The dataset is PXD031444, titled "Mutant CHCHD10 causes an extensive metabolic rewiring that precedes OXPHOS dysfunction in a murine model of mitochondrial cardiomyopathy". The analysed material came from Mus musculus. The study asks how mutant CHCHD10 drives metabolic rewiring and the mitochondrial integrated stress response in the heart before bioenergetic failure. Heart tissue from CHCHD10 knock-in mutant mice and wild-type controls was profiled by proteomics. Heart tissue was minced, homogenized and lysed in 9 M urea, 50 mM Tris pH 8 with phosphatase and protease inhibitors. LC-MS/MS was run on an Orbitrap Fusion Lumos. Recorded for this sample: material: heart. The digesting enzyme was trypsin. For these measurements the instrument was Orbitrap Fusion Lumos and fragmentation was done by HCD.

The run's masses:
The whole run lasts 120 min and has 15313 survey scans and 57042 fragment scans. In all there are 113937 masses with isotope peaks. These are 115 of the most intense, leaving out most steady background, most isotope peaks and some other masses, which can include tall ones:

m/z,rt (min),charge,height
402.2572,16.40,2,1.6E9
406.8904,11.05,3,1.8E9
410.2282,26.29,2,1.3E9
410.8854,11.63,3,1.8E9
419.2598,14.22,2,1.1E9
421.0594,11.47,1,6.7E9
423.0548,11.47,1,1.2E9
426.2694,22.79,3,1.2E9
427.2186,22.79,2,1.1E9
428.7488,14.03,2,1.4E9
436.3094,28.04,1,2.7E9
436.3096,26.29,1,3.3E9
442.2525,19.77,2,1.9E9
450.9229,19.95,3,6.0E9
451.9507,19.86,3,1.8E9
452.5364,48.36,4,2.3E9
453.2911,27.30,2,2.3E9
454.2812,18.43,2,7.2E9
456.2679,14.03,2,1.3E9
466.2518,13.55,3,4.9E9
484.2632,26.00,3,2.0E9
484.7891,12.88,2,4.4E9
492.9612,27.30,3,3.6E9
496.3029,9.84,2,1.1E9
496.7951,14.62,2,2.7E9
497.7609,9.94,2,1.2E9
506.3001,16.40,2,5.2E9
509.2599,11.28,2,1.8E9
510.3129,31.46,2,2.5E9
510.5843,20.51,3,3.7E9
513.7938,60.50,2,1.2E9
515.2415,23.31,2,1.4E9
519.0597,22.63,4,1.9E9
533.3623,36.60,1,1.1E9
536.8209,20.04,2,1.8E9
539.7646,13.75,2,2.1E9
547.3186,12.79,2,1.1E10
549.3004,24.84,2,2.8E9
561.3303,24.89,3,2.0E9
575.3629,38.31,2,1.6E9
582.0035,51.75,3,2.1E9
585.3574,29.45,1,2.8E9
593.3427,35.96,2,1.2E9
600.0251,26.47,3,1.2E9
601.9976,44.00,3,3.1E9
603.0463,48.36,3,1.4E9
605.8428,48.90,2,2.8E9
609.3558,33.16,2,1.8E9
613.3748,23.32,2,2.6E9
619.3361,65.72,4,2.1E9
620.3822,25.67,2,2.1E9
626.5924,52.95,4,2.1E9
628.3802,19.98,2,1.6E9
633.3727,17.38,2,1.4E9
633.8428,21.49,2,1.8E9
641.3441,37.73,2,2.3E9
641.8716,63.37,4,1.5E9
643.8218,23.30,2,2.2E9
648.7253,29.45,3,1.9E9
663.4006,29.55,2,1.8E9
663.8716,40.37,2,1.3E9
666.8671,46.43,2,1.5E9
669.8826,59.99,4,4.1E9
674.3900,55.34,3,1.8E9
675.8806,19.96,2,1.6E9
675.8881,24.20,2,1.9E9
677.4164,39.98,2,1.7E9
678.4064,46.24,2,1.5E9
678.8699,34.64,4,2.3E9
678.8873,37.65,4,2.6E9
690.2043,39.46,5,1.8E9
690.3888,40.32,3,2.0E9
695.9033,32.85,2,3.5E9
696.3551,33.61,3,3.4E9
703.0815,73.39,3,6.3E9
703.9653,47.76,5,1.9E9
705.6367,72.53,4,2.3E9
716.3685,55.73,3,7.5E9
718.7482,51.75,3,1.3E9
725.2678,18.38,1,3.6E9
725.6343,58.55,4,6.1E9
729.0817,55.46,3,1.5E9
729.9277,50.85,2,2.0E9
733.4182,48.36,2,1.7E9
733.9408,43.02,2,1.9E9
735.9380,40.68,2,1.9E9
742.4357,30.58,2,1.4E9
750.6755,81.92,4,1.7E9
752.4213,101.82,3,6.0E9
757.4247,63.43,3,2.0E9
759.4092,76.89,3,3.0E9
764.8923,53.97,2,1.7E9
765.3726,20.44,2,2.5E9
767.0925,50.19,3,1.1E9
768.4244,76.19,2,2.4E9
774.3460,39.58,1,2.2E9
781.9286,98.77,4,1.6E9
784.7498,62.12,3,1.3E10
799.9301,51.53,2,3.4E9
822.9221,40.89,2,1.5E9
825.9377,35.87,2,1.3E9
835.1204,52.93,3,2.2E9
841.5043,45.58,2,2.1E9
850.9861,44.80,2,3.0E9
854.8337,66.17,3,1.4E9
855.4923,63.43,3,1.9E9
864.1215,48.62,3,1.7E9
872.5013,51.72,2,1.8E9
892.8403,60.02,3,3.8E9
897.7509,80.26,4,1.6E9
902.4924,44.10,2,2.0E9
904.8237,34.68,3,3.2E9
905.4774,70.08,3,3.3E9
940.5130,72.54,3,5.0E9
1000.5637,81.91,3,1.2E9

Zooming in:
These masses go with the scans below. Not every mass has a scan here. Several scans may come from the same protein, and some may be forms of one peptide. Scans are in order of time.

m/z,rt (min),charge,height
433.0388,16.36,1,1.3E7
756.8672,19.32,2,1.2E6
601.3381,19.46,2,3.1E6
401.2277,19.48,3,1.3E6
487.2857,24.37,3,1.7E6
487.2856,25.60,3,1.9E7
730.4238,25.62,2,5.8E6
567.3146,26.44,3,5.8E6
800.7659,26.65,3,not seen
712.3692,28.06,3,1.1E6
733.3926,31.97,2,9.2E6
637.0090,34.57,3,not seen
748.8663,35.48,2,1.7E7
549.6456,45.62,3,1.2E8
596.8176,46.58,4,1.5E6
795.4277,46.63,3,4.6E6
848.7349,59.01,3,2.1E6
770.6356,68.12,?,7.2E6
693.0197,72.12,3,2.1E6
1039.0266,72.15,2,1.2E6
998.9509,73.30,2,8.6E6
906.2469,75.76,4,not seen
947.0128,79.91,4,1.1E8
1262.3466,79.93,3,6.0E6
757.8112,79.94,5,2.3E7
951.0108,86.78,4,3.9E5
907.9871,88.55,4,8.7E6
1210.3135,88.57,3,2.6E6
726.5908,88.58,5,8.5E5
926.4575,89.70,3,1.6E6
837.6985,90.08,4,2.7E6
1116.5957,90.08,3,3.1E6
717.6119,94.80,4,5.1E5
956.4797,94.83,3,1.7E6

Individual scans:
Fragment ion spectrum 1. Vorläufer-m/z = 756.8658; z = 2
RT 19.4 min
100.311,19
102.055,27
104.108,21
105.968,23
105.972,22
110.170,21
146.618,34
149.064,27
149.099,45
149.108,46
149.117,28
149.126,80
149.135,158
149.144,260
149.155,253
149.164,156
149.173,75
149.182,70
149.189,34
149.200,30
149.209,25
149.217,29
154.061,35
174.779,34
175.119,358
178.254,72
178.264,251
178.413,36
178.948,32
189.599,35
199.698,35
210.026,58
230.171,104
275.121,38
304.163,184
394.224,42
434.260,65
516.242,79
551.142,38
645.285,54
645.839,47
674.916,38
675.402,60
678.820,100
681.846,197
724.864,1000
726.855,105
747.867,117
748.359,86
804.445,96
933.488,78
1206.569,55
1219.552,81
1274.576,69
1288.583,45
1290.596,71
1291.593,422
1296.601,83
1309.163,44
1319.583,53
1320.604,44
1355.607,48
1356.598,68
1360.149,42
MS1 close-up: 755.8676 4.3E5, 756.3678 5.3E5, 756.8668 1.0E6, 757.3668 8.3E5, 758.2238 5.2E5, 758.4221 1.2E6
Candidate sequences:
1. [+304.2071]-EQLEEM[+15.9949]EER, almost certain, 99%
From: Syncoilin (Sync, Q9EPM5)
Interpreted peaks:
175.119 y1 +R
304.163 y2 +E
434.260 b1 +[+304.2071]-E
675.402 b3 +QL
804.445 b4 +E
933.488 b5 +E
516.242 y4-64
645.285 y5-64
1320.604 b8-18
724.864 precursor-64^2+
748.359 precursor-17^2+
102.055 immonium E

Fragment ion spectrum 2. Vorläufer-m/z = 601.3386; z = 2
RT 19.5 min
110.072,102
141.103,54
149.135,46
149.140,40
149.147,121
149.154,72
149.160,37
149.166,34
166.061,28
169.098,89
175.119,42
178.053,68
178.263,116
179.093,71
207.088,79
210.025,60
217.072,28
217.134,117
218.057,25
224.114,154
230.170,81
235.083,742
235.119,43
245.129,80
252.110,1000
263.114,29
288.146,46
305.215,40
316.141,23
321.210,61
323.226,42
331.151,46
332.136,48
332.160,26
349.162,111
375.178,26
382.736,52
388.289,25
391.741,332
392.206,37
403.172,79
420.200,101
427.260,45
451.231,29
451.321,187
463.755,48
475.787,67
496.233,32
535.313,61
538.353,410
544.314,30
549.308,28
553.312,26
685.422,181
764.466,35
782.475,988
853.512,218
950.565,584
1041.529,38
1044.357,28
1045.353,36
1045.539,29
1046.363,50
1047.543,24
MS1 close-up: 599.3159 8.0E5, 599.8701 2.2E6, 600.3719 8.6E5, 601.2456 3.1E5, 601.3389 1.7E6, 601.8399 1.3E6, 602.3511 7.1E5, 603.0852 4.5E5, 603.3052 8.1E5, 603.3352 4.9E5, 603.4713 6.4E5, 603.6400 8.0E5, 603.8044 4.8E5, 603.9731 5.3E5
Candidate sequences:
1. NHPAPFSK[+304.2071], almost certain, 99%
From: Heat shock 70 kDa protein 4L (Hspa4l, P48722)
Interpreted peaks:
451.321 y1 +K[+304.2071]
538.353 y2 +S
685.422 y3 +F
782.475 y4 +P
391.741 y4^2+
853.512 y5 +A
427.260 y5^2+
950.565 y6 +P
475.787 y6^2+
544.314 y7^2+ +H
252.110 b2 +NH
349.162 b3 +P
420.200 b4 +A
764.466 y4-18
382.736 y4-18^2+
535.313 y7-18^2+
235.083 b2-17
331.151 b3-18
332.136 b3-17
403.172 b4-17
224.114 a2
392.206 a4
141.103 internal PA-28
169.098 internal PA
217.134 internal PF-28
235.119 internal HP
245.129 internal PF
332.160 internal PFS
110.072 immonium H
305.215 intact tag

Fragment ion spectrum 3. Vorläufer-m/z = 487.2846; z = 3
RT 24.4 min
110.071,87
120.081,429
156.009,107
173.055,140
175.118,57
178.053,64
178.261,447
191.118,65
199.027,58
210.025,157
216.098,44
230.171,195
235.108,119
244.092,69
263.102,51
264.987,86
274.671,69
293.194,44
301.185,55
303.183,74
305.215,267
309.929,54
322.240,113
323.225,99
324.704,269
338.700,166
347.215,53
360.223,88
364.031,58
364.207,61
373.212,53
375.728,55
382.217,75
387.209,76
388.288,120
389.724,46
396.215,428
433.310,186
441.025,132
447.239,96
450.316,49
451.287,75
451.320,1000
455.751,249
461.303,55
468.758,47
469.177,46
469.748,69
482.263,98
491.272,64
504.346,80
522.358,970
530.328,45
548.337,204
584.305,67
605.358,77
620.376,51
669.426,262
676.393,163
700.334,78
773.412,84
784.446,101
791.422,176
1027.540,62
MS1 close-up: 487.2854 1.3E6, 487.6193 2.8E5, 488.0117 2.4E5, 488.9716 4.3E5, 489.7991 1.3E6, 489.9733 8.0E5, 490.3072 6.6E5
Candidate sequences:
1. [+304.2071]-KDGADFAK[+304.2071], highly likely, 85%
2. K[+304.2071]DGADFAK[+304.2071], less likely, 10%
Same sequence; the site is what is uncertain.
From: Fructose-bisphosphate aldolase A (Aldoa, P05064) (or a close relative)
Interpreted peaks (best match):
451.320 y1 +K[+304.2071]
522.358 y2 +A
669.426 y3 +F
784.446 y4 +D
1027.540 y7 +DGA
433.310 b1 +[+304.2071]-K
548.337 b2 +D
274.671 b2^2+
605.358 b3 +G
303.183 b3^2+
676.393 b4 +A
338.700 b4^2+
791.422 b5 +D
396.215 b5^2+
469.748 b6^2+ +F
504.346 y2-18
530.328 b2-18
773.412 b5-18
387.209 b5-18^2+
173.055 internal DG
235.108 internal DF-28
244.092 internal DGA
263.102 internal DF
120.081 immonium F
305.215 intact tag

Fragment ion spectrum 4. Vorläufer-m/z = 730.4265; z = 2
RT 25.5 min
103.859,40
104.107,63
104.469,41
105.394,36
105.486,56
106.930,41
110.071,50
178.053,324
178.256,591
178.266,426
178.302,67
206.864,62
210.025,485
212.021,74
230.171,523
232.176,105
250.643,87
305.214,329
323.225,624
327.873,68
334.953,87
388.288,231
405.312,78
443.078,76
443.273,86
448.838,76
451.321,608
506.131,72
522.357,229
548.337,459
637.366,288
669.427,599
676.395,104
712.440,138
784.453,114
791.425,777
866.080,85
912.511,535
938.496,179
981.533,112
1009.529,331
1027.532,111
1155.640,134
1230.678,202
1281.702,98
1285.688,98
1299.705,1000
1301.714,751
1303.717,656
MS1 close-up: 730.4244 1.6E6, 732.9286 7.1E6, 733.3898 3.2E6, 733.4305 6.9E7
Same neutral mass as scan 3, at another charge. A modification may sit on another residue here, which would move the fragments between the two sites. Recurring here: that scan's b2, b4, b5, y1, y2, y3, y4 and y7.
Candidate sequences:
1. K[+304.2071]DGADFAK[+304.2071], highly likely, 85%
From: Fructose-bisphosphate aldolase A (Aldoa, P05064) (or a close relative)
Interpreted peaks:
451.321 y1 +K[+304.2071]
522.357 y2 +A
669.427 y3 +F
784.453 y4 +D
912.511 y6 +GA
1027.532 y7 +D
548.337 b2 +K[+304.2071]D
676.395 b4 +GA
791.425 b5 +D
938.496 b6 +F
1009.529 b7 +A
405.312 a1
981.533 a7
305.214 intact tag

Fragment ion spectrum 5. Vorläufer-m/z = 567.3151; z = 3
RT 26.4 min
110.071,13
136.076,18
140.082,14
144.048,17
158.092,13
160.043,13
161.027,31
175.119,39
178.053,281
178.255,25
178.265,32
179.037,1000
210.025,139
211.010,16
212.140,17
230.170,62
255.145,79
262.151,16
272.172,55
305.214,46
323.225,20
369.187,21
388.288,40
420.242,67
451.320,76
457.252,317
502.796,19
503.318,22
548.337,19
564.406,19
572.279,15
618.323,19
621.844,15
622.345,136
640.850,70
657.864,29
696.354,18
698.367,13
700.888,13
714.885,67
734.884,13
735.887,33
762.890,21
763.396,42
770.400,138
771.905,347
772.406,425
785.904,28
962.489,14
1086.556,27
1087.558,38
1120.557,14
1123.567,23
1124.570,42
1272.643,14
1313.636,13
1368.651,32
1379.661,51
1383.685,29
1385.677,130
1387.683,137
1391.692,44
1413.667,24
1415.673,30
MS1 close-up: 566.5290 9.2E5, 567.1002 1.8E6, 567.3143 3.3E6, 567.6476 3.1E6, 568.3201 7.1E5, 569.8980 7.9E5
Candidate sequences:
1. [+304.2071]-DFEK[+304.2071]DANPR, almost certain, 99%
From: Peptidyl-prolyl cis-trans isomerase FKBP7 (Fkbp7, O54998)
Interpreted peaks:
175.119 y1 +R
272.172 y2 +P
457.252 y4 +AN
572.279 y5 +D
502.796 y6^2+ +K[+304.2071]
640.850 y8^2+ +FE
420.242 b1 +[+304.2071]-D
696.354 b3 +FE
622.345 b5^2+ +K[+304.2071]D
657.864 b6^2+ +A
714.885 b7^2+ +N
158.092 y1-17
255.145 y2-17
369.187 y3-17
305.214 intact tag

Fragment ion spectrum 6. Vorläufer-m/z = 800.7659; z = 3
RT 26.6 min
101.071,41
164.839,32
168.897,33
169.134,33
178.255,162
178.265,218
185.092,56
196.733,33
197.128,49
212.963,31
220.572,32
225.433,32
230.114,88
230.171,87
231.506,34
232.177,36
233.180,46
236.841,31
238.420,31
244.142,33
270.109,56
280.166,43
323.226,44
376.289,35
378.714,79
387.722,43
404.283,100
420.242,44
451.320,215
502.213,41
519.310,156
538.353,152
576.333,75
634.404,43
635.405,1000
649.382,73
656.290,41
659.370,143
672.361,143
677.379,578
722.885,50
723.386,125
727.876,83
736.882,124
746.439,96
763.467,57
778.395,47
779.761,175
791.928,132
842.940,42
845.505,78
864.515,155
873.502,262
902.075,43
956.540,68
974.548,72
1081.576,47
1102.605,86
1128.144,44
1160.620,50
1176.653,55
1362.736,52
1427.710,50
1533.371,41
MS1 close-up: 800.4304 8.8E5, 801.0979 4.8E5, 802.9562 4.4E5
Candidate sequences:
1. [+304.2071]-VDGTPVTQGM[+15.9949]ETTQPSK[+304.2071], highly likely, 90%
From: Ig lambda-1 chain C region (P01843)
Interpreted peaks:
451.320 y1 +K[+304.2071]
538.353 y2 +S
635.405 y3 +P
763.467 y4 +Q
864.515 y5 +T
404.283 b1 +[+304.2071]-V
519.310 b2 +D
576.333 b3 +G
677.379 b4 +T
873.502 b6 +PV
974.548 b7 +T
1102.605 b8 +Q
746.439 y4-17
659.370 b4-18
956.540 b7-18
376.289 a1
649.382 a4
845.505 a6
169.134 internal PV-28
185.092 internal PS
197.128 internal PV
230.114 internal TQ
101.071 immonium Q

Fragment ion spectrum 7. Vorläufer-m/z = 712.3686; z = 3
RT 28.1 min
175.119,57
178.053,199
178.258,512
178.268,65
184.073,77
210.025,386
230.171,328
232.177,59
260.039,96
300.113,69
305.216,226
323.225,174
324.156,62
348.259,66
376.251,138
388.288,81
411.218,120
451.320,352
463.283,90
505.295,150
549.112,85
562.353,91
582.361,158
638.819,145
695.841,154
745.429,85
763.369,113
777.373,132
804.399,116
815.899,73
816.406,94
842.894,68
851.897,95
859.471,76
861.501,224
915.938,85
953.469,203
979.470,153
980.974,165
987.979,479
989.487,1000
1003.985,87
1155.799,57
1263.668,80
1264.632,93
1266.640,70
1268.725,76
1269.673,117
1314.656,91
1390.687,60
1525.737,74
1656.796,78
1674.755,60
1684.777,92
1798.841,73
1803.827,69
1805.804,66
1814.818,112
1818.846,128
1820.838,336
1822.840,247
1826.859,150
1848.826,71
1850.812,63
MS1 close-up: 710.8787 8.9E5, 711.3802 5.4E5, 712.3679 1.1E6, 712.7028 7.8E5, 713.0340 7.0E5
Candidate sequences:
1. [+304.2071]-AEC[+57.0215]RPAASENYMK[+304.2071], almost certain, 99%
From: General transcription factor IIF subunit 2 (Gtf2f2, Q8R0A0)
Interpreted peaks:
451.320 y1 +K[+304.2071]
582.361 y2 +M
745.429 y3 +Y
859.471 y4 +N
1314.656 y9
815.899 y11^2+ +C[+57.0215]R
376.251 b1 +[+304.2071]-A
505.295 b2 +E
411.218 b4^2+ +C[+57.0215]R
638.819 b9^2+
1390.687 b10 +N
695.841 b10^2+
777.373 b11^2+ +Y
1684.777 b12 +M
842.894 b12^2+
804.399 b4-17
348.259 a1
305.216 intact tag
816.406 y11^2+ 13C

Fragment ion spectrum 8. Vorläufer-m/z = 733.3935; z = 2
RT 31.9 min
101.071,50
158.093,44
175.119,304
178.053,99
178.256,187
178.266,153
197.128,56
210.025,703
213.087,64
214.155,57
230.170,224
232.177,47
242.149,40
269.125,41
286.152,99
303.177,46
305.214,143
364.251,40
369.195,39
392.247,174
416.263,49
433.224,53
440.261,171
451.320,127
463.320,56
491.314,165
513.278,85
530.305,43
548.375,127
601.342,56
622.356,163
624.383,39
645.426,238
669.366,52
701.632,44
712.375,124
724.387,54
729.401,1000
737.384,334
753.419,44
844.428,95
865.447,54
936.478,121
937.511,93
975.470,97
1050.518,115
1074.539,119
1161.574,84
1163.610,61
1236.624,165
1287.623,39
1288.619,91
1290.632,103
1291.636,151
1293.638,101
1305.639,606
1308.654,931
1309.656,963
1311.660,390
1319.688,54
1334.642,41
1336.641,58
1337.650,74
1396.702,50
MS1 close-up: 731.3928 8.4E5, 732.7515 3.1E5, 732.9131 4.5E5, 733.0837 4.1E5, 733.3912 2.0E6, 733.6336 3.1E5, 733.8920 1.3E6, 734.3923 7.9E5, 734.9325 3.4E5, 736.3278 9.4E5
Candidate sequences:
1. [+304.2071]-SVMDQANLQR, almost certain, 99%
From: Heat shock 70 kDa protein 4L (Hspa4l, P48722)
Interpreted peaks:
175.119 y1 +R
303.177 y2 +Q
416.263 y3 +L
530.305 y4 +N
601.342 y5 +A
729.401 y6 +Q
844.428 y7 +D
975.470 y8 +M
1074.539 y9 +V
392.247 b1 +[+304.2071]-S
491.314 b2 +V
622.356 b3 +M
737.384 b4 +D
865.447 b5 +Q
936.478 b6 +A
1050.518 b7 +N
1163.610 b8 +L
158.093 y1-17
286.152 y2-17
513.278 y4-17
712.375 y6-17
364.251 a1
463.320 a2
724.387 precursor-18^2+
101.071 immonium Q
305.214 intact tag

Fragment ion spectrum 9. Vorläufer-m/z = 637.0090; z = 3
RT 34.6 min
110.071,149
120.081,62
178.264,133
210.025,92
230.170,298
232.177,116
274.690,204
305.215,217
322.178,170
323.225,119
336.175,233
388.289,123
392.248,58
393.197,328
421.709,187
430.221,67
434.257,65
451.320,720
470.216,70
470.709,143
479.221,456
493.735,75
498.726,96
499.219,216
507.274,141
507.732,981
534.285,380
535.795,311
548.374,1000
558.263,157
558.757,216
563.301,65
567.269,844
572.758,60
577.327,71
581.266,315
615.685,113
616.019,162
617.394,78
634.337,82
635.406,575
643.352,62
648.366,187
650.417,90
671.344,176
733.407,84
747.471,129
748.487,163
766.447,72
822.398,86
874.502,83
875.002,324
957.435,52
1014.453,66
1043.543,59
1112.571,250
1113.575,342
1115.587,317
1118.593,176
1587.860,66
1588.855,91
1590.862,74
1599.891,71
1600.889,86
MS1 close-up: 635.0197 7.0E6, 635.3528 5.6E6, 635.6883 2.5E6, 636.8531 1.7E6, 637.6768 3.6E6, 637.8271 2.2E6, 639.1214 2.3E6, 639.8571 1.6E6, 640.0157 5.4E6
Candidate sequences:
1. [+304.2071]-NDHNGDGFISPK[+304.2071], almost certain, 99%
From: Peptidyl-prolyl cis-trans isomerase FKBP7 (Fkbp7, O54998)
Interpreted peaks:
451.320 y1 +K[+304.2071]
548.374 y2 +P
274.690 y2^2+
635.406 y3 +S
748.487 y4 +I
534.285 b2 +[+304.2071]-ND
671.344 b3 +H
336.175 b3^2+
393.197 b4^2+ +N
421.709 b5^2+ +G
957.435 b6 +D
479.221 b6^2+
1014.453 b7 +G
507.732 b7^2+
581.266 b8^2+ +F
617.394 y3-18
470.216 b6-18^2+
470.709 b6-17^2+
498.726 b7-18^2+
499.219 b7-17^2+
572.758 b8-17^2+
643.352 a3
110.071 immonium H
120.081 immonium F
305.215 intact tag

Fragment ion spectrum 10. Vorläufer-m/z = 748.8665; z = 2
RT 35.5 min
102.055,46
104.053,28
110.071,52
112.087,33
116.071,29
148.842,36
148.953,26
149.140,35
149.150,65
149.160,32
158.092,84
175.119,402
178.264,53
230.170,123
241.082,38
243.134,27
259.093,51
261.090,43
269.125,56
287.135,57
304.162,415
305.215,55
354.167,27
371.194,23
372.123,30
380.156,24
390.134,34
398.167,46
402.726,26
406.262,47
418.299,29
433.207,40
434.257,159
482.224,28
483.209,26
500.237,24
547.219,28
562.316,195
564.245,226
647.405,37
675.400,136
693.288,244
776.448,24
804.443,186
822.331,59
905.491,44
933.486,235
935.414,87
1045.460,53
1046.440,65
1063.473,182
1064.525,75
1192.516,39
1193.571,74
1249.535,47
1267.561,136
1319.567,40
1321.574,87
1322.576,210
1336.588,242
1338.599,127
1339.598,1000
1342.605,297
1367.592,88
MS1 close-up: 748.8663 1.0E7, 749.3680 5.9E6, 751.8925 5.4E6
Compared with scan 1, the neutral mass is about 16.00 Da lighter. The peaks in common include that scan's b1, b3, b4, b5, y1 and y2.
Candidate sequences:
1. [+304.2071]-EQLEEMEER, almost certain, 99%
From: Syncoilin (Sync, Q9EPM5)
Interpreted peaks:
175.119 y1 +R
304.162 y2 +E
433.207 y3 +E
564.245 y4 +M
693.288 y5 +E
822.331 y6 +E
935.414 y7 +L
1063.473 y8 +Q
434.257 b1 +[+304.2071]-E
562.316 b2 +Q
675.400 b3 +L
804.443 b4 +E
933.486 b5 +E
1064.525 b6 +M
1193.571 b7 +E
158.092 y1-17
287.135 y2-17
547.219 y4-17
1045.460 y8-18
1046.440 y8-17
406.262 a1
647.405 a3
776.448 a4
905.491 a5
241.082 internal EE-18
243.134 internal LE
259.093 internal EE
261.090 internal EM
371.194 internal QLE
372.123 internal EEM-18
390.134 internal EEM
500.237 internal QLEE
102.055 immonium E
104.053 immonium M
112.087 immonium R-17
305.215 intact tag

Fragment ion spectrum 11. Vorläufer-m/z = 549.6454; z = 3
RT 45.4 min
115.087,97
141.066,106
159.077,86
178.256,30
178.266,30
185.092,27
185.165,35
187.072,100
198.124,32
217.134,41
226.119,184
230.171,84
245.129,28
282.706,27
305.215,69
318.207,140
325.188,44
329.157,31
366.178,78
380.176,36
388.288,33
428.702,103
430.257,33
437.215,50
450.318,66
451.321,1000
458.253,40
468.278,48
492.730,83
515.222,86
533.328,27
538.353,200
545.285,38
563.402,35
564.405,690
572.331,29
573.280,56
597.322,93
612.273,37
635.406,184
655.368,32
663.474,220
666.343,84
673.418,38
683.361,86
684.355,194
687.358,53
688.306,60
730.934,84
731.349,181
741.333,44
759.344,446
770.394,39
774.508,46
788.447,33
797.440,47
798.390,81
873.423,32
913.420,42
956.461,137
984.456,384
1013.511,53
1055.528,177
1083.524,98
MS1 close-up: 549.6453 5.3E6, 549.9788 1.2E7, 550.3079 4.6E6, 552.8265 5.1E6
Candidate sequences:
1. ADDGRPFPQVIK[+304.2071], almost certain, 99%
From: Fructose-bisphosphate aldolase A (Aldoa, P05064)
Interpreted peaks:
451.321 y1 +K[+304.2071]
564.405 y2 +I
282.706 y2^2+
663.474 y3 +V
673.418 y9^2+
730.934 y10^2+ +D
788.447 y11^2+ +D
187.072 b2 +AD
515.222 b5 +DGR
612.273 b6 +P
759.344 b7 +F
380.176 b7^2+
428.702 b8^2+ +P
984.456 b9 +Q
492.730 b9^2+
1083.524 b10 +V
774.508 y4-17
741.333 b7-18
159.077 a2
731.349 a7
956.461 a9
1055.528 a10
198.124 internal PQ-28
217.134 internal PF-28
226.119 internal PQ
245.129 internal PF
325.188 internal PQV
329.157 internal DGR
458.253 internal GRPF
305.215 intact tag

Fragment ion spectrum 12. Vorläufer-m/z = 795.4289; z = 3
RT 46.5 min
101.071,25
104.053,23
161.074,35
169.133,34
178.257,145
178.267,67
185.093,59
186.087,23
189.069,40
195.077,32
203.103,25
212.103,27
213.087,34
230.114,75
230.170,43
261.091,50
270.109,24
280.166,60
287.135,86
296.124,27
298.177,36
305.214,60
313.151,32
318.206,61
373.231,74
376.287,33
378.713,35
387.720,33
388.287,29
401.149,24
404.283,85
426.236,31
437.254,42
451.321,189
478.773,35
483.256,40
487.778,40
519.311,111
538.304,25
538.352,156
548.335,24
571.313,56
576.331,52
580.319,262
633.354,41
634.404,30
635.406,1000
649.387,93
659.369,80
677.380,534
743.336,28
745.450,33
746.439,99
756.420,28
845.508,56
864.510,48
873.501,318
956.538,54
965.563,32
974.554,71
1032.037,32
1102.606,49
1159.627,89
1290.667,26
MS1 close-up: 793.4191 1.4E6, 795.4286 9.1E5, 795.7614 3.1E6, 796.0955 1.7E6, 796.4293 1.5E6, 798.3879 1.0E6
Compared with scan 6, this peptide measures about 16.01 Da lighter. The peaks in common include scan 6's b4, b6, b7, b8, y1, y2, y3 and y5.
Candidate sequences:
1. [+304.2071]-VDGTPVTQGMETTQPSK[+304.2071], almost certain, 99%
From: Ig lambda-1 chain C region (P01843)
Interpreted peaks:
451.321 y1 +K[+304.2071]
538.352 y2 +S
635.406 y3 +P
318.206 y3^2+
864.510 y5 +TQ
965.563 y6 +T
404.283 b1 +[+304.2071]-V
519.311 b2 +D
576.331 b3 +G
677.380 b4 +T
873.501 b6 +PV
974.554 b7 +T
1102.606 b8 +Q
1159.627 b9 +G
1290.667 b10 +M
745.450 y4-18
746.439 y4-17
373.231 y4-18^2+
659.369 b4-18
756.420 b5-18
956.538 b7-18
376.287 a1
548.335 a3
649.387 a4
845.508 a6
161.074 internal GM-28
185.093 internal PS
186.087 internal QG
189.069 internal GM
203.103 internal TT
212.103 internal TQ-18
230.114 internal TQ
261.091 internal ME
280.166 internal TPV-18
287.135 internal TQG
298.177 internal TPV
313.151 internal QPS
426.236 internal PVTQ
483.256 internal PVTQG
101.071 immonium Q
104.053 immonium M
305.214 intact tag

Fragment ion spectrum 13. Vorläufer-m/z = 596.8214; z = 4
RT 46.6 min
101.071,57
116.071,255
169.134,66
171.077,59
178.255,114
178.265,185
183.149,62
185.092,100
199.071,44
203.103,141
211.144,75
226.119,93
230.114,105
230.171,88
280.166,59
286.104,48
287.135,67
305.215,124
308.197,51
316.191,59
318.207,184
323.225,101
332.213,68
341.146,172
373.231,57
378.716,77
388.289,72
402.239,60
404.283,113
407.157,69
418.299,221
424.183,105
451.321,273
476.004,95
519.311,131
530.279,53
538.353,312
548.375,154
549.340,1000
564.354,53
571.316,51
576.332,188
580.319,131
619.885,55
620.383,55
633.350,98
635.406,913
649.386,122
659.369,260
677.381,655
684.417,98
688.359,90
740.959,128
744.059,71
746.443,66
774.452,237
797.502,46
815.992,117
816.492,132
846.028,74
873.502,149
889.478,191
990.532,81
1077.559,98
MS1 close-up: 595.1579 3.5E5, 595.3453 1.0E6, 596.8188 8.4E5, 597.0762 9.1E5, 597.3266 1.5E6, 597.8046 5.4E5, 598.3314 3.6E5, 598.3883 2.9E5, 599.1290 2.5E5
The same neutral mass as scan 12, at another charge and at about the same time. Recurring here: that scan's b2, b3, b4, b6, y1, y2, y3 and y3^2+.
Candidate sequences:
1. [+304.2071]-VDGTPVTQGMETTQPSK[+304.2071], almost certain, 99%
From: Ig lambda-1 chain C region (P01843)
Interpreted peaks:
451.321 y1 +K[+304.2071]
538.353 y2 +S
635.406 y3 +P
318.207 y3^2+
404.283 b1 +[+304.2071]-V
519.311 b2 +D
576.332 b3 +G
677.381 b4 +T
873.502 b6 +PV
746.443 y4-17
373.231 y4-18^2+
659.369 b4-18
649.386 a4
287.135 internal TQG
101.071 immonium Q
305.215 intact tag

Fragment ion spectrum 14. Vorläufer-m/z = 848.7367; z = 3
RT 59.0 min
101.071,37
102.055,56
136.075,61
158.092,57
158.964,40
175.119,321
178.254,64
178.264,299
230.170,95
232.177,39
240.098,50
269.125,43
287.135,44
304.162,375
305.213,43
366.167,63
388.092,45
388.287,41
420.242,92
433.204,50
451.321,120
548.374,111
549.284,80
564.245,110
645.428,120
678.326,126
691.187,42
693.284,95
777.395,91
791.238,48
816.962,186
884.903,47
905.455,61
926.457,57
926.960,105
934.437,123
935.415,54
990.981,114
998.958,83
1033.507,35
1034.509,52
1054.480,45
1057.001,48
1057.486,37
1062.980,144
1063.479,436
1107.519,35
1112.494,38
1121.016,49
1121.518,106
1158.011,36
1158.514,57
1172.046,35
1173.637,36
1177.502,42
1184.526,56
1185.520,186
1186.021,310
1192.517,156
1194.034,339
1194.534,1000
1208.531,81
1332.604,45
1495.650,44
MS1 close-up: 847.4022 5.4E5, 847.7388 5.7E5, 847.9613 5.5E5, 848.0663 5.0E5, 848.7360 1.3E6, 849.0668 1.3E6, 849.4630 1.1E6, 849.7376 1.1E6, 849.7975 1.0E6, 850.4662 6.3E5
Relative to scan 10, the neutral mass is about 1047.47 Da heavier. Shared peaks include that scan's y1, y2, y3, y4, y5, y7 and y8.
Candidate sequences:
1. [+304.2071]-DEEVQQYREQLEEMEER, almost certain, 99%
From: Syncoilin (Sync, Q9EPM5)
Interpreted peaks:
175.119 y1 +R
304.162 y2 +E
433.204 y3 +E
564.245 y4 +M
693.284 y5 +E
935.415 y7 +LE
1063.479 y8 +Q
1192.517 y9 +E
1062.980 y16^2+
420.242 b1 +[+304.2071]-D
549.284 b2 +E
678.326 b3 +E
777.395 b4 +V
905.455 b5 +Q
1033.507 b6 +Q
926.457 b12^2+
990.981 b13^2+ +E
1121.016 b15^2+ +ME
158.092 y1-17
287.135 y2-17
101.071 immonium Q
102.055 immonium E
136.075 immonium Y
305.213 intact tag
926.960 b12^2+ 13C
1121.518 b15^2+ 13C

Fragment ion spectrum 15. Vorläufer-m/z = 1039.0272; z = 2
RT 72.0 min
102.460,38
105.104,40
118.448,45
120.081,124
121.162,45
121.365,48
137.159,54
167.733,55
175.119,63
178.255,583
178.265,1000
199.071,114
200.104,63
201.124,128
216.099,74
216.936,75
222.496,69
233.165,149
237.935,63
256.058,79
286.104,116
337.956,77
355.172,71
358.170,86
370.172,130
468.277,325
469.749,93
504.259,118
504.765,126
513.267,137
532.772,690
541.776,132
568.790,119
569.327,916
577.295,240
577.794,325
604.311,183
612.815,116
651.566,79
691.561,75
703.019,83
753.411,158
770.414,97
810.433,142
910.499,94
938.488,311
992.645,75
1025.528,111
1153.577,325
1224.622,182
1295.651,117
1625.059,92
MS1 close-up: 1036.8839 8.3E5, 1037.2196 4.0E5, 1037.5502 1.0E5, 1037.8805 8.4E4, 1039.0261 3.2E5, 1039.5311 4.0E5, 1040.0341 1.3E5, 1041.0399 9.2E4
Candidate sequences:
1. [+304.2071]-YTPSGQSGAAASESLFIS, almost certain, 99%
From: Fructose-bisphosphate aldolase A (Aldoa, P05064)
Interpreted peaks:
468.277 b1 +[+304.2071]-Y
569.327 b2 +T
753.411 b4 +PS
810.433 b5 +G
938.488 b6 +Q
1025.528 b7 +S
1153.577 b9 +GA
1224.622 b10 +A
1295.651 b11 +A
201.124 y2-18
910.499 a6
200.104 internal GAA
216.099 internal SGA
370.172 internal PSGQ
120.081 immonium F

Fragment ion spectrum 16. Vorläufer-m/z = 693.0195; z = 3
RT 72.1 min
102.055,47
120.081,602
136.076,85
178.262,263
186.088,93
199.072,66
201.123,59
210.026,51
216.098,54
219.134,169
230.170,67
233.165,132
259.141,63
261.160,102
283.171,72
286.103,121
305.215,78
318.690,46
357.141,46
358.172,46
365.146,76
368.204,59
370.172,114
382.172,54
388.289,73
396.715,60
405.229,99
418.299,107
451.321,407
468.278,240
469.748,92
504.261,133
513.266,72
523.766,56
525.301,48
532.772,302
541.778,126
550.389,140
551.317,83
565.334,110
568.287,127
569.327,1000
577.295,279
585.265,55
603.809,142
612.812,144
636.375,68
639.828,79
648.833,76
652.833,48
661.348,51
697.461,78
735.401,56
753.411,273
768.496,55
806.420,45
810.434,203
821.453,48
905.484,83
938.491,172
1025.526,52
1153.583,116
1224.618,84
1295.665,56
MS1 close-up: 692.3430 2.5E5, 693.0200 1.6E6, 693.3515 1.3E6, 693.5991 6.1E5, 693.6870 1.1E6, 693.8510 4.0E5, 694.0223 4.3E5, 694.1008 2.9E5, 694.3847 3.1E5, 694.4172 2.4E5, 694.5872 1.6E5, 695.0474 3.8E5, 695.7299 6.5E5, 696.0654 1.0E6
The same neutral mass as scan 15, at another charge and at about the same time. The peaks in common include that scan's b2, b4, b5, b6, b7, b9, b10 and b11.
Candidate sequences:
1. [+304.2071]-YTPSGQSGAAASESLFIS, almost certain, 99%
From: Fructose-bisphosphate aldolase A (Aldoa, P05064)
Interpreted peaks:
219.134 y2 +IS
468.278 b1 +[+304.2071]-Y
569.327 b2 +T
753.411 b4 +PS
810.434 b5 +G
938.491 b6 +Q
1025.526 b7 +S
1153.583 b9 +GA
1224.618 b10 +A
1295.665 b11 +A
201.123 y2-18
551.317 b2-18
735.401 b4-18
186.088 internal GQ
216.098 internal QS
233.165 internal LF-28
261.160 internal LF
370.172 internal PSGQ
102.055 immonium E
120.081 immonium F
136.076 immonium Y
305.215 intact tag

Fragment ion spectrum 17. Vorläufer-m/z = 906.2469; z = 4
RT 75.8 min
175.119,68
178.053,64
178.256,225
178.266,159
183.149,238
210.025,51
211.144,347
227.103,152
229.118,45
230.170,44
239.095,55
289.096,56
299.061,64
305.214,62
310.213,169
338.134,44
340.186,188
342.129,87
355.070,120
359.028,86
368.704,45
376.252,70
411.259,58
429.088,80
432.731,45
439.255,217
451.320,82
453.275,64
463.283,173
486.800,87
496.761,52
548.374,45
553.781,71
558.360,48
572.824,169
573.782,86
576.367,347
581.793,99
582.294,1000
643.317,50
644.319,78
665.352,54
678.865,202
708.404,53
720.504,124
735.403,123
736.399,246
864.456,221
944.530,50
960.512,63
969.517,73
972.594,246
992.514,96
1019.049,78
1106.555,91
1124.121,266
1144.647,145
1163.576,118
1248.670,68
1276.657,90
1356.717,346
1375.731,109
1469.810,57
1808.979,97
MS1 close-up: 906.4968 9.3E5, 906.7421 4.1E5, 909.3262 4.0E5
Candidate sequences:
1. [+304.2071]-ASIC[+57.0215]QQNGIVPIVEPEILPDGDHDLK[+304.2071]R, almost certain, 99%
From: Fructose-bisphosphate aldolase A (Aldoa, P05064) (or a close relative)
Interpreted peaks:
175.119 y1 +R
720.504 y3 +LK[+304.2071]
972.594 y5 +HD
486.800 y5^2+
1144.647 y7 +GD
572.824 y7^2+
1356.717 y9 +PD
678.865 y9^2+
1469.810 y10 +L
735.403 y10^2+
1808.979 y13 +PEI
969.517 y14^2+ +E
1019.049 y15^2+ +V
1124.121 y17^2+ +PI
376.252 b1 +[+304.2071]-A
463.283 b2 +S
576.367 b3 +I
736.399 b4 +C[+57.0215]
864.456 b5 +Q
992.514 b6 +Q
1106.555 b7 +N
1163.576 b8 +G
1276.657 b9 +I
1375.731 b10 +V
960.512 y14-18^2+
558.360 b3-18
548.374 a3
708.404 a4
1248.670 a9
183.149 internal PI-28
211.144 internal PI
227.103 internal EP
229.118 internal VE
289.096 internal C[+57.0215]Q
310.213 internal IVP
340.186 internal PEI
439.255 internal PIVE
665.352 internal PIVEPE
305.214 intact tag

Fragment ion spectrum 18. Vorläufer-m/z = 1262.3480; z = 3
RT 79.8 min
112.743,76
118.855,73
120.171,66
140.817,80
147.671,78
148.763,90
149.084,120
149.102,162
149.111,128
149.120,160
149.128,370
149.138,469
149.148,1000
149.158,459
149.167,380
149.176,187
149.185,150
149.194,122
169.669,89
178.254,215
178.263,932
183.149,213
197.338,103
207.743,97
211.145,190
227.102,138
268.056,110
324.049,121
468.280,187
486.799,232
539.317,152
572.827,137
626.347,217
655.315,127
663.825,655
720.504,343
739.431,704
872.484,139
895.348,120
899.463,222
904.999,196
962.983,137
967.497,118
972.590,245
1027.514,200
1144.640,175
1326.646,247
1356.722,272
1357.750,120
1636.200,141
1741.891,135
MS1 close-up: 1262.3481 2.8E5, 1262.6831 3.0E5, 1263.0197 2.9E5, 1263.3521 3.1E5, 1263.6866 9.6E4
Relative to scan 17, this peptide measures about 163.06 Da heavier. Recurring here: that scan's y3, y5, y5^2+, y7, y7^2+ and y9. Shifted by that mass: that scan's b1 to 539.317 (b2 here), b2 to 626.347 (b3 here), b3 to 739.431 (b4 here), b4 to 899.463 (b5 here), b5 to 1027.514 (b6 here).
Candidate sequences:
1. [+304.2071]-YASIC[+57.0215]QQNGIVPIVEPEILPDGDHDLK[+304.2071]R, highly likely, 90%
From: Fructose-bisphosphate aldolase A (Aldoa, P05064) (or a close relative)
Interpreted peaks:
720.504 y3 +LK[+304.2071]R
972.590 y5 +HD
486.799 y5^2+
1144.640 y7 +GD
572.827 y7^2+
1356.722 y9 +PD
904.999 y13^2+
468.280 b1 +[+304.2071]-Y
539.317 b2 +A
626.347 b3 +S
739.431 b4 +I
899.463 b5 +C[+57.0215]
1027.514 b6 +Q
1326.646 b9 +QNG

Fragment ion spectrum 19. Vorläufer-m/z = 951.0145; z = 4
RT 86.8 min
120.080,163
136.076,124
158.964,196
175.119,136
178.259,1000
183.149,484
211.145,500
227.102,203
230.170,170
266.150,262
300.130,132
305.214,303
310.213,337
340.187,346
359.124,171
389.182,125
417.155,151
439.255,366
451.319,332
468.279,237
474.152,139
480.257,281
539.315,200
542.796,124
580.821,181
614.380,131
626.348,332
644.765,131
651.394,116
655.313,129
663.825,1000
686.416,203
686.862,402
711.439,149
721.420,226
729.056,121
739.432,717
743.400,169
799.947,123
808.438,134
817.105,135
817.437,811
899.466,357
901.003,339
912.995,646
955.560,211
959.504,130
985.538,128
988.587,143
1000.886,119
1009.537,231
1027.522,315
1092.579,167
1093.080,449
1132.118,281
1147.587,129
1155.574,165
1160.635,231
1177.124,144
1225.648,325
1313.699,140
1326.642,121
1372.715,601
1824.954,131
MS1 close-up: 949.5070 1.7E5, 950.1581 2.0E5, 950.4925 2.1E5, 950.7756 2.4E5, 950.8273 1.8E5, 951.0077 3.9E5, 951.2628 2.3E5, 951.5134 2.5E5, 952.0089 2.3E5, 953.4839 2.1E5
Against scan 18, the neutral mass is about 16.01 Da heavier. The peaks in common include scan 18's b1, b2, b3, b4, b5, b6 and b9. Shifted by that mass, divided by the ion's charge: that scan's y5 to 988.587, y7 to 1160.635, y7^2+ to 580.821, y9 to 1372.715, y13^2+ to 912.995.
Candidate sequences:
1. [+304.2071]-YASIC[+57.0215]QQNGIVPIVEPEILPDGDH[+15.9949]DLK[+304.2071]R, more likely than not, 70%
From: Fructose-bisphosphate aldolase A (Aldoa, P05064) (or a close relative), if the peptide is right
Interpreted peaks:
175.119 y1 +R
988.587 y5
1160.635 y7 +GD
580.821 y7^2+
1372.715 y9 +PD
686.862 y9^2+
743.400 y10^2+ +L
799.947 y11^2+ +I
912.995 y13^2+ +PE
1132.118 y17^2+
468.279 b1 +[+304.2071]-Y
539.315 b2 +A
626.348 b3 +S
739.432 b4 +I
899.466 b5 +C[+57.0215]
1027.522 b6 +Q
1155.574 b7 +Q
1326.642 b9 +NG
721.420 b4-18
711.439 a4
300.130 internal QNG
310.213 internal IVP
340.187 internal PEI
417.155 internal C[+57.0215]QQ
439.255 internal PIVE
136.076 immonium Y
305.214 intact tag

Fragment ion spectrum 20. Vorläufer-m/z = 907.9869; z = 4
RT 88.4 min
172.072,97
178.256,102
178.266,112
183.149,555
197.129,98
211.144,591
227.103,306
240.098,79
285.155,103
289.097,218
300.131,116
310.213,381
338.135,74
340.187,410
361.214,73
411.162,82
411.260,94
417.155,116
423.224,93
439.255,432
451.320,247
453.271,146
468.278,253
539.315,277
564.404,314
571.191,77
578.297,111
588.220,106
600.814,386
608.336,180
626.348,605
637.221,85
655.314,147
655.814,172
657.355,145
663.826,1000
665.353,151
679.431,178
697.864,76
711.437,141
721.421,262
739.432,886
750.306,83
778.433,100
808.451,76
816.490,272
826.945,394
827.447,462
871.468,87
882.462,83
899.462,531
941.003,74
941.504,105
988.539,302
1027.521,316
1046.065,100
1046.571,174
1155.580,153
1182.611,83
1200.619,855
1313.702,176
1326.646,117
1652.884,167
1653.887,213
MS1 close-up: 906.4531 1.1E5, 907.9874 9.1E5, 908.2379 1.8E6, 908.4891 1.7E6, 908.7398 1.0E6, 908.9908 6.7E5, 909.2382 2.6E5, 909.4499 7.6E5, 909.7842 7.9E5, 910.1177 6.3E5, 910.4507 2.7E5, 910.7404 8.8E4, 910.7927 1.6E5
Against scan 18, the neutral mass is about 156.10 Da lighter. The peaks in common include that scan's b1, b2, b3, b4, b5, b6 and b9. Moved by the same mass, divided by the ion's charge: scan 18's y3 to 564.404 (y2 here), y5 to 816.490 (y4 here), y7 to 988.539 (y6 here), y9 to 1200.619 (y8 here), y13^2+ to 826.945 (y12^2+ here).
Candidate sequences:
1. [+304.2071]-YASIC[+57.0215]QQNGIVPIVEPEILPDGDHDLK[+304.2071], almost certain, 99%
From: Fructose-bisphosphate aldolase A (Aldoa, P05064) (or a close relative)
Interpreted peaks:
451.320 y1 +K[+304.2071]
564.404 y2 +L
679.431 y3 +D
816.490 y4 +H
988.539 y6 +GD
1200.619 y8 +PD
600.814 y8^2+
1313.702 y9 +L
657.355 y9^2+
1652.884 y12 +PEI
826.945 y12^2+
941.003 y14^2+ +VE
1046.065 y16^2+ +PI
468.278 b1 +[+304.2071]-Y
539.315 b2 +A
626.348 b3 +S
739.432 b4 +I
899.462 b5 +C[+57.0215]
1027.521 b6 +Q
1155.580 b7 +Q
1326.646 b9 +NG
1182.611 y8-18
882.462 y13-18^2+
608.336 b3-18
721.421 b4-18
711.437 a4
871.468 a5
172.072 internal NG
183.149 internal PI-28
197.129 internal VP
211.144 internal PI
227.103 internal EP
285.155 internal NGI
289.097 internal C[+57.0215]Q
300.131 internal QNG
310.213 internal IVP
340.187 internal PEI
417.155 internal C[+57.0215]QQ
439.255 internal PIVE
453.271 internal PEIL
637.221 internal PDGDHD
665.353 internal PIVEPE
827.447 y12^2+ 13C
941.504 y14^2+ 13C
1046.571 y16^2+ 13C
1653.887 y12 13C

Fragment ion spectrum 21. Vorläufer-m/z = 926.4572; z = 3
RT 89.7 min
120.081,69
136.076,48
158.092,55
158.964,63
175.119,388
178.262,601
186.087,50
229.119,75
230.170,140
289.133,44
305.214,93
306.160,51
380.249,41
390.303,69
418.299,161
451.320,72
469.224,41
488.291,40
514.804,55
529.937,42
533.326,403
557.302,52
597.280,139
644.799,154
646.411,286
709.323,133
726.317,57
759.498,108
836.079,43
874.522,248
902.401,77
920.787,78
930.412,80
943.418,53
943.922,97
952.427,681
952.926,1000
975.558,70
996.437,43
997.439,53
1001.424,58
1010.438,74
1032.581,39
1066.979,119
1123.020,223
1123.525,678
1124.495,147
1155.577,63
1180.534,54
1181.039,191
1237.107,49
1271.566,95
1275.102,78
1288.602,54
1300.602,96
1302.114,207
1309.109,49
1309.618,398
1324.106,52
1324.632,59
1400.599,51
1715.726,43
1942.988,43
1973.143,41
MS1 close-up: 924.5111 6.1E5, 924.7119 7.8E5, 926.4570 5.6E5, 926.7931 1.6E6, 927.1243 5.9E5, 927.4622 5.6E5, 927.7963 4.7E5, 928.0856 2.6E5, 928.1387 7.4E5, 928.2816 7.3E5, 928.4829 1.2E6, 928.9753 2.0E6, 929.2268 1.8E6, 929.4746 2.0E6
Candidate sequences:
1. [+304.2071]-LDILDTAGQEEFGAMREQYMR, almost certain, 99%
From: Ras-related protein R-Ras2 (Rras2, P62071) (or a close relative)
Interpreted peaks:
175.119 y1 +R
306.160 y2 +M
469.224 y3 +Y
597.280 y4 +Q
726.317 y5 +E
1288.602 y10
644.799 y10^2+
709.323 y11^2+ +E
952.427 y16^2+
1123.020 y19^2+ +ILD
1180.534 y20^2+ +D
418.299 b1 +[+304.2071]-L
533.326 b2 +D
646.411 b3 +I
759.498 b4 +L
874.522 b5 +D
1302.114 b20^2+
158.092 y1-17
289.133 y2-17
996.437 y7-17
1123.525 y9-18
1124.495 y9-17
1271.566 y10-17
1400.599 y11-17
943.418 y16-18^2+
943.922 y16-17^2+
1001.424 y17-17^2+
390.303 a1
920.787 precursor-17^3+
186.087 internal GQ
229.119 internal DI
120.081 immonium F
136.076 immonium Y
305.214 intact tag
952.926 y16^2+ 13C
997.439 y7-17 13C

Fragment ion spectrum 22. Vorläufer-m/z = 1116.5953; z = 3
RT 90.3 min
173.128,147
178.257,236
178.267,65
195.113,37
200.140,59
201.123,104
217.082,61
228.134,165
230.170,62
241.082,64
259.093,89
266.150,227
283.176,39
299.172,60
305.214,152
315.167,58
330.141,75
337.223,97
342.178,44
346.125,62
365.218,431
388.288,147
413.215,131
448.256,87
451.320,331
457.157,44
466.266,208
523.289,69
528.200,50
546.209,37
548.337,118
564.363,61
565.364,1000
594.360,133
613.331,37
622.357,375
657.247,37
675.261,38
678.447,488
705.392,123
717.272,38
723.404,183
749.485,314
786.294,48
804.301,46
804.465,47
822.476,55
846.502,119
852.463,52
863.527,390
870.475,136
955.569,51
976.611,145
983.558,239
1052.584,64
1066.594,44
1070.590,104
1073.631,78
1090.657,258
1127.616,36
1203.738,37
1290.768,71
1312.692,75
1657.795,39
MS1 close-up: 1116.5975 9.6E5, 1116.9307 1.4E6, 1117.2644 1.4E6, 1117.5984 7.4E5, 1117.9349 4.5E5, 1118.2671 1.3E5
Candidate sequences:
1. TVPPAVTGVTFLSGGQSEEEASINLNAINK[+304.2071], highly likely, 90%
From: Fructose-bisphosphate aldolase A (Aldoa, P05064)
Interpreted peaks:
451.320 y1 +K[+304.2071]
565.364 y2 +N
678.447 y3 +I
749.485 y4 +A
863.527 y5 +N
976.611 y6 +L
1090.657 y7 +N
1203.738 y8 +I
1290.768 y9 +S
201.123 b2 +TV
466.266 b5 +PPA
723.404 b8 +VTG
822.476 b9 +V
1070.590 b11 +TF
548.337 y2-17
846.502 y5-17
1073.631 y7-17
448.256 b5-18
705.392 b8-18
804.465 b9-18
1052.584 b11-18
173.128 a2
195.113 internal PP
200.140 internal IN-28
217.082 internal SE
228.134 internal IN
241.082 internal EE-18
259.093 internal EE
266.150 internal PPA
299.172 internal LNA
315.167 internal SIN
330.141 internal SGGQ
342.178 internal NLN
346.125 internal SEE
365.218 internal VPPA
413.215 internal NLNA
523.289 internal PPAVTG
305.214 intact tag

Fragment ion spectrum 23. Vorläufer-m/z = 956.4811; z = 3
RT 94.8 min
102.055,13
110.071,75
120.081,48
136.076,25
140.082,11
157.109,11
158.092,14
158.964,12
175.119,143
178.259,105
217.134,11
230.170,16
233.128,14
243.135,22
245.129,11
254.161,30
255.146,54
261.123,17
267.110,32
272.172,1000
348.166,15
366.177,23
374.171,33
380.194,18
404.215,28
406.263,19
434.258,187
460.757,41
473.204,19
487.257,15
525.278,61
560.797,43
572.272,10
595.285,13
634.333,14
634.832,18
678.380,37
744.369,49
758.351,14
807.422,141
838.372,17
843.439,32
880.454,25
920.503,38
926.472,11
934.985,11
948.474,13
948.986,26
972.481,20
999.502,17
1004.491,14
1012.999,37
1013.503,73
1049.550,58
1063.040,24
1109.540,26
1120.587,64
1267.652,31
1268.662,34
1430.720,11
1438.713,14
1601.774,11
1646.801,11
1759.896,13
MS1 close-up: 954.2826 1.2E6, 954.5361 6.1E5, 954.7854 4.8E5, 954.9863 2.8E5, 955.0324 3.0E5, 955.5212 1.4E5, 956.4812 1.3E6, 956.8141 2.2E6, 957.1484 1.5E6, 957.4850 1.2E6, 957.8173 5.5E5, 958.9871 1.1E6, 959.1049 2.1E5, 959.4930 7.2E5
Candidate sequences:
1. [+304.2071]-EPFELEAFYTNLHEVPYPDPR, almost certain, 99%
From: Heat shock 70 kDa protein 4L (Hspa4l, P48722)
Interpreted peaks:
175.119 y1 +R
272.172 y2 +P
744.369 y6
843.439 y7 +V
972.481 y8 +E
1109.540 y9 +H
434.258 b1 +[+304.2071]-E
678.380 b3 +PF
807.422 b4 +E
920.503 b5 +L
1049.550 b6 +E
1120.587 b7 +A
1267.652 b8 +F
1430.720 b9 +Y
948.474 b13^2+
1012.999 b14^2+ +E
157.109 y1-18
158.092 y1-17
254.161 y2-18
255.146 y2-17
1004.491 b14-17^2+
406.263 a1
217.134 internal PF-28
233.128 internal PY-28
243.135 internal EL
245.129 internal PF
261.123 internal PY
267.110 internal HE
348.166 internal HEV-18
366.177 internal HEV
374.171 internal PFE
380.194 internal LHE
473.204 internal PYPD
487.257 internal PFEL
102.055 immonium E
110.071 immonium H
120.081 immonium F
136.076 immonium Y
1013.503 b14^2+ 13C
1268.662 b8 13C

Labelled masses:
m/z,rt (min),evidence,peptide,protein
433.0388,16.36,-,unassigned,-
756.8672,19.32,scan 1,[+304.2071]-EQLEEM[+15.9949]EER,Sync
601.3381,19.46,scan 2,NHPAPFSK[+304.2071],Hspa4l
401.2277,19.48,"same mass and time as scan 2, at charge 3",NHPAPFSK[+304.2071],Hspa4l
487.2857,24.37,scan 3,[+304.2071]-KDGADFAK[+304.2071] (site uncertain),Aldoa (or a close relative)
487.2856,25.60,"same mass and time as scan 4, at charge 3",K[+304.2071]DGADFAK[+304.2071],Aldoa (or a close relative)
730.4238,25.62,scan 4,K[+304.2071]DGADFAK[+304.2071],Aldoa (or a close relative)
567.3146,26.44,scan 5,[+304.2071]-DFEK[+304.2071]DANPR,Fkbp7
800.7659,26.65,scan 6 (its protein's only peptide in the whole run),[+304.2071]-VDGTPVTQGM[+15.9949]ETTQPSK[+304.2071],Ig lambda-1 chain C region (P01843) (rests on one peptide)
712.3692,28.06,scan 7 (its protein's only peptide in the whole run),[+304.2071]-AEC[+57.0215]RPAASENYMK[+304.2071],Gtf2f2 (rests on one peptide)
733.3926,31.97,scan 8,[+304.2071]-SVMDQANLQR,Hspa4l
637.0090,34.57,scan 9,[+304.2071]-NDHNGDGFISPK[+304.2071],Fkbp7
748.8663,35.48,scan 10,[+304.2071]-EQLEEMEER,Sync
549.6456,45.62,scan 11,ADDGRPFPQVIK[+304.2071],Aldoa
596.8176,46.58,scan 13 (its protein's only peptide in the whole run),[+304.2071]-VDGTPVTQGMETTQPSK[+304.2071],Ig lambda-1 chain C region (P01843) (rests on one peptide)
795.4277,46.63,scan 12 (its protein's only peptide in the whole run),[+304.2071]-VDGTPVTQGMETTQPSK[+304.2071],Ig lambda-1 chain C region (P01843) (rests on one peptide)
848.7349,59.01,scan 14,[+304.2071]-DEEVQQYREQLEEMEER,Sync
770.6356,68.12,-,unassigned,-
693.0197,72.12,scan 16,[+304.2071]-YTPSGQSGAAASESLFIS,Aldoa
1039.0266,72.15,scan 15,[+304.2071]-YTPSGQSGAAASESLFIS,Aldoa
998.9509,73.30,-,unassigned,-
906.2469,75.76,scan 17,[+304.2071]-ASIC[+57.0215]QQNGIVPIVEPEILPDGDHDLK[+304.2071]R,Aldoa (or a close relative)
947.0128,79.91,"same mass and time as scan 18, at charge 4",[+304.2071]-YASIC[+57.0215]QQNGIVPIVEPEILPDGDHDLK[+304.2071]R,Aldoa (or a close relative)
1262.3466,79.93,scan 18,[+304.2071]-YASIC[+57.0215]QQNGIVPIVEPEILPDGDHDLK[+304.2071]R,Aldoa (or a close relative)
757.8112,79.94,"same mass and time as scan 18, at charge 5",[+304.2071]-YASIC[+57.0215]QQNGIVPIVEPEILPDGDHDLK[+304.2071]R,Aldoa (or a close relative)
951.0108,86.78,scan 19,[+304.2071]-YASIC[+57.0215]QQNGIVPIVEPEILPDGDH[+15.9949]DLK[+304.2071]R (uncertain),"Aldoa (or a close relative), if the peptide is right"
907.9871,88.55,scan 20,[+304.2071]-YASIC[+57.0215]QQNGIVPIVEPEILPDGDHDLK[+304.2071],Aldoa (or a close relative)
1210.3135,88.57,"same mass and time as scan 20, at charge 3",[+304.2071]-YASIC[+57.0215]QQNGIVPIVEPEILPDGDHDLK[+304.2071],Aldoa (or a close relative)
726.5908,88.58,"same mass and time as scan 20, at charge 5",[+304.2071]-YASIC[+57.0215]QQNGIVPIVEPEILPDGDHDLK[+304.2071],Aldoa (or a close relative)
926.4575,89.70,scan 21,[+304.2071]-LDILDTAGQEEFGAMREQYMR,Rras2 (or a close relative)
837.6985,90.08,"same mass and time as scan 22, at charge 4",TVPPAVTGVTFLSGGQSEEEASINLNAINK[+304.2071],Aldoa
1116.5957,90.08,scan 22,TVPPAVTGVTFLSGGQSEEEASINLNAINK[+304.2071],Aldoa
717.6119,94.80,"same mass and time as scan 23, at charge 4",[+304.2071]-EPFELEAFYTNLHEVPYPDPR,Hspa4l
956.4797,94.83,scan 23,[+304.2071]-EPFELEAFYTNLHEVPYPDPR,Hspa4l

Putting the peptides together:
- Scans 1, 10 and 14: 2 peptides of Syncoilin (Sync, Q9EPM5). These scans cover residues 393-409 of its 470 residues.
- Scans 2, 8 and 23: 3 peptides of Heat shock 70 kDa protein 4L (Hspa4l, P48722). These scans cover residues 323-332, 423-430 and 438-458 of its 838 residues.
- Scans 3, 4, 11, 15, 16, 17, 18, 20 and 22: 7 peptides of Fructose-bisphosphate aldolase A (Aldoa, P05064). These scans cover residues 88-99, 140-147, 174-201, 260-289 and 343-360 of its 364 residues. 4 of the peptides could also come from a close relative. Scan 19 may belong here too.
- Scans 5 and 9: 2 peptides of Peptidyl-prolyl cis-trans isomerase FKBP7 (Fkbp7, O54998). These scans cover residues 173-181 and 197-208 of its 218 residues.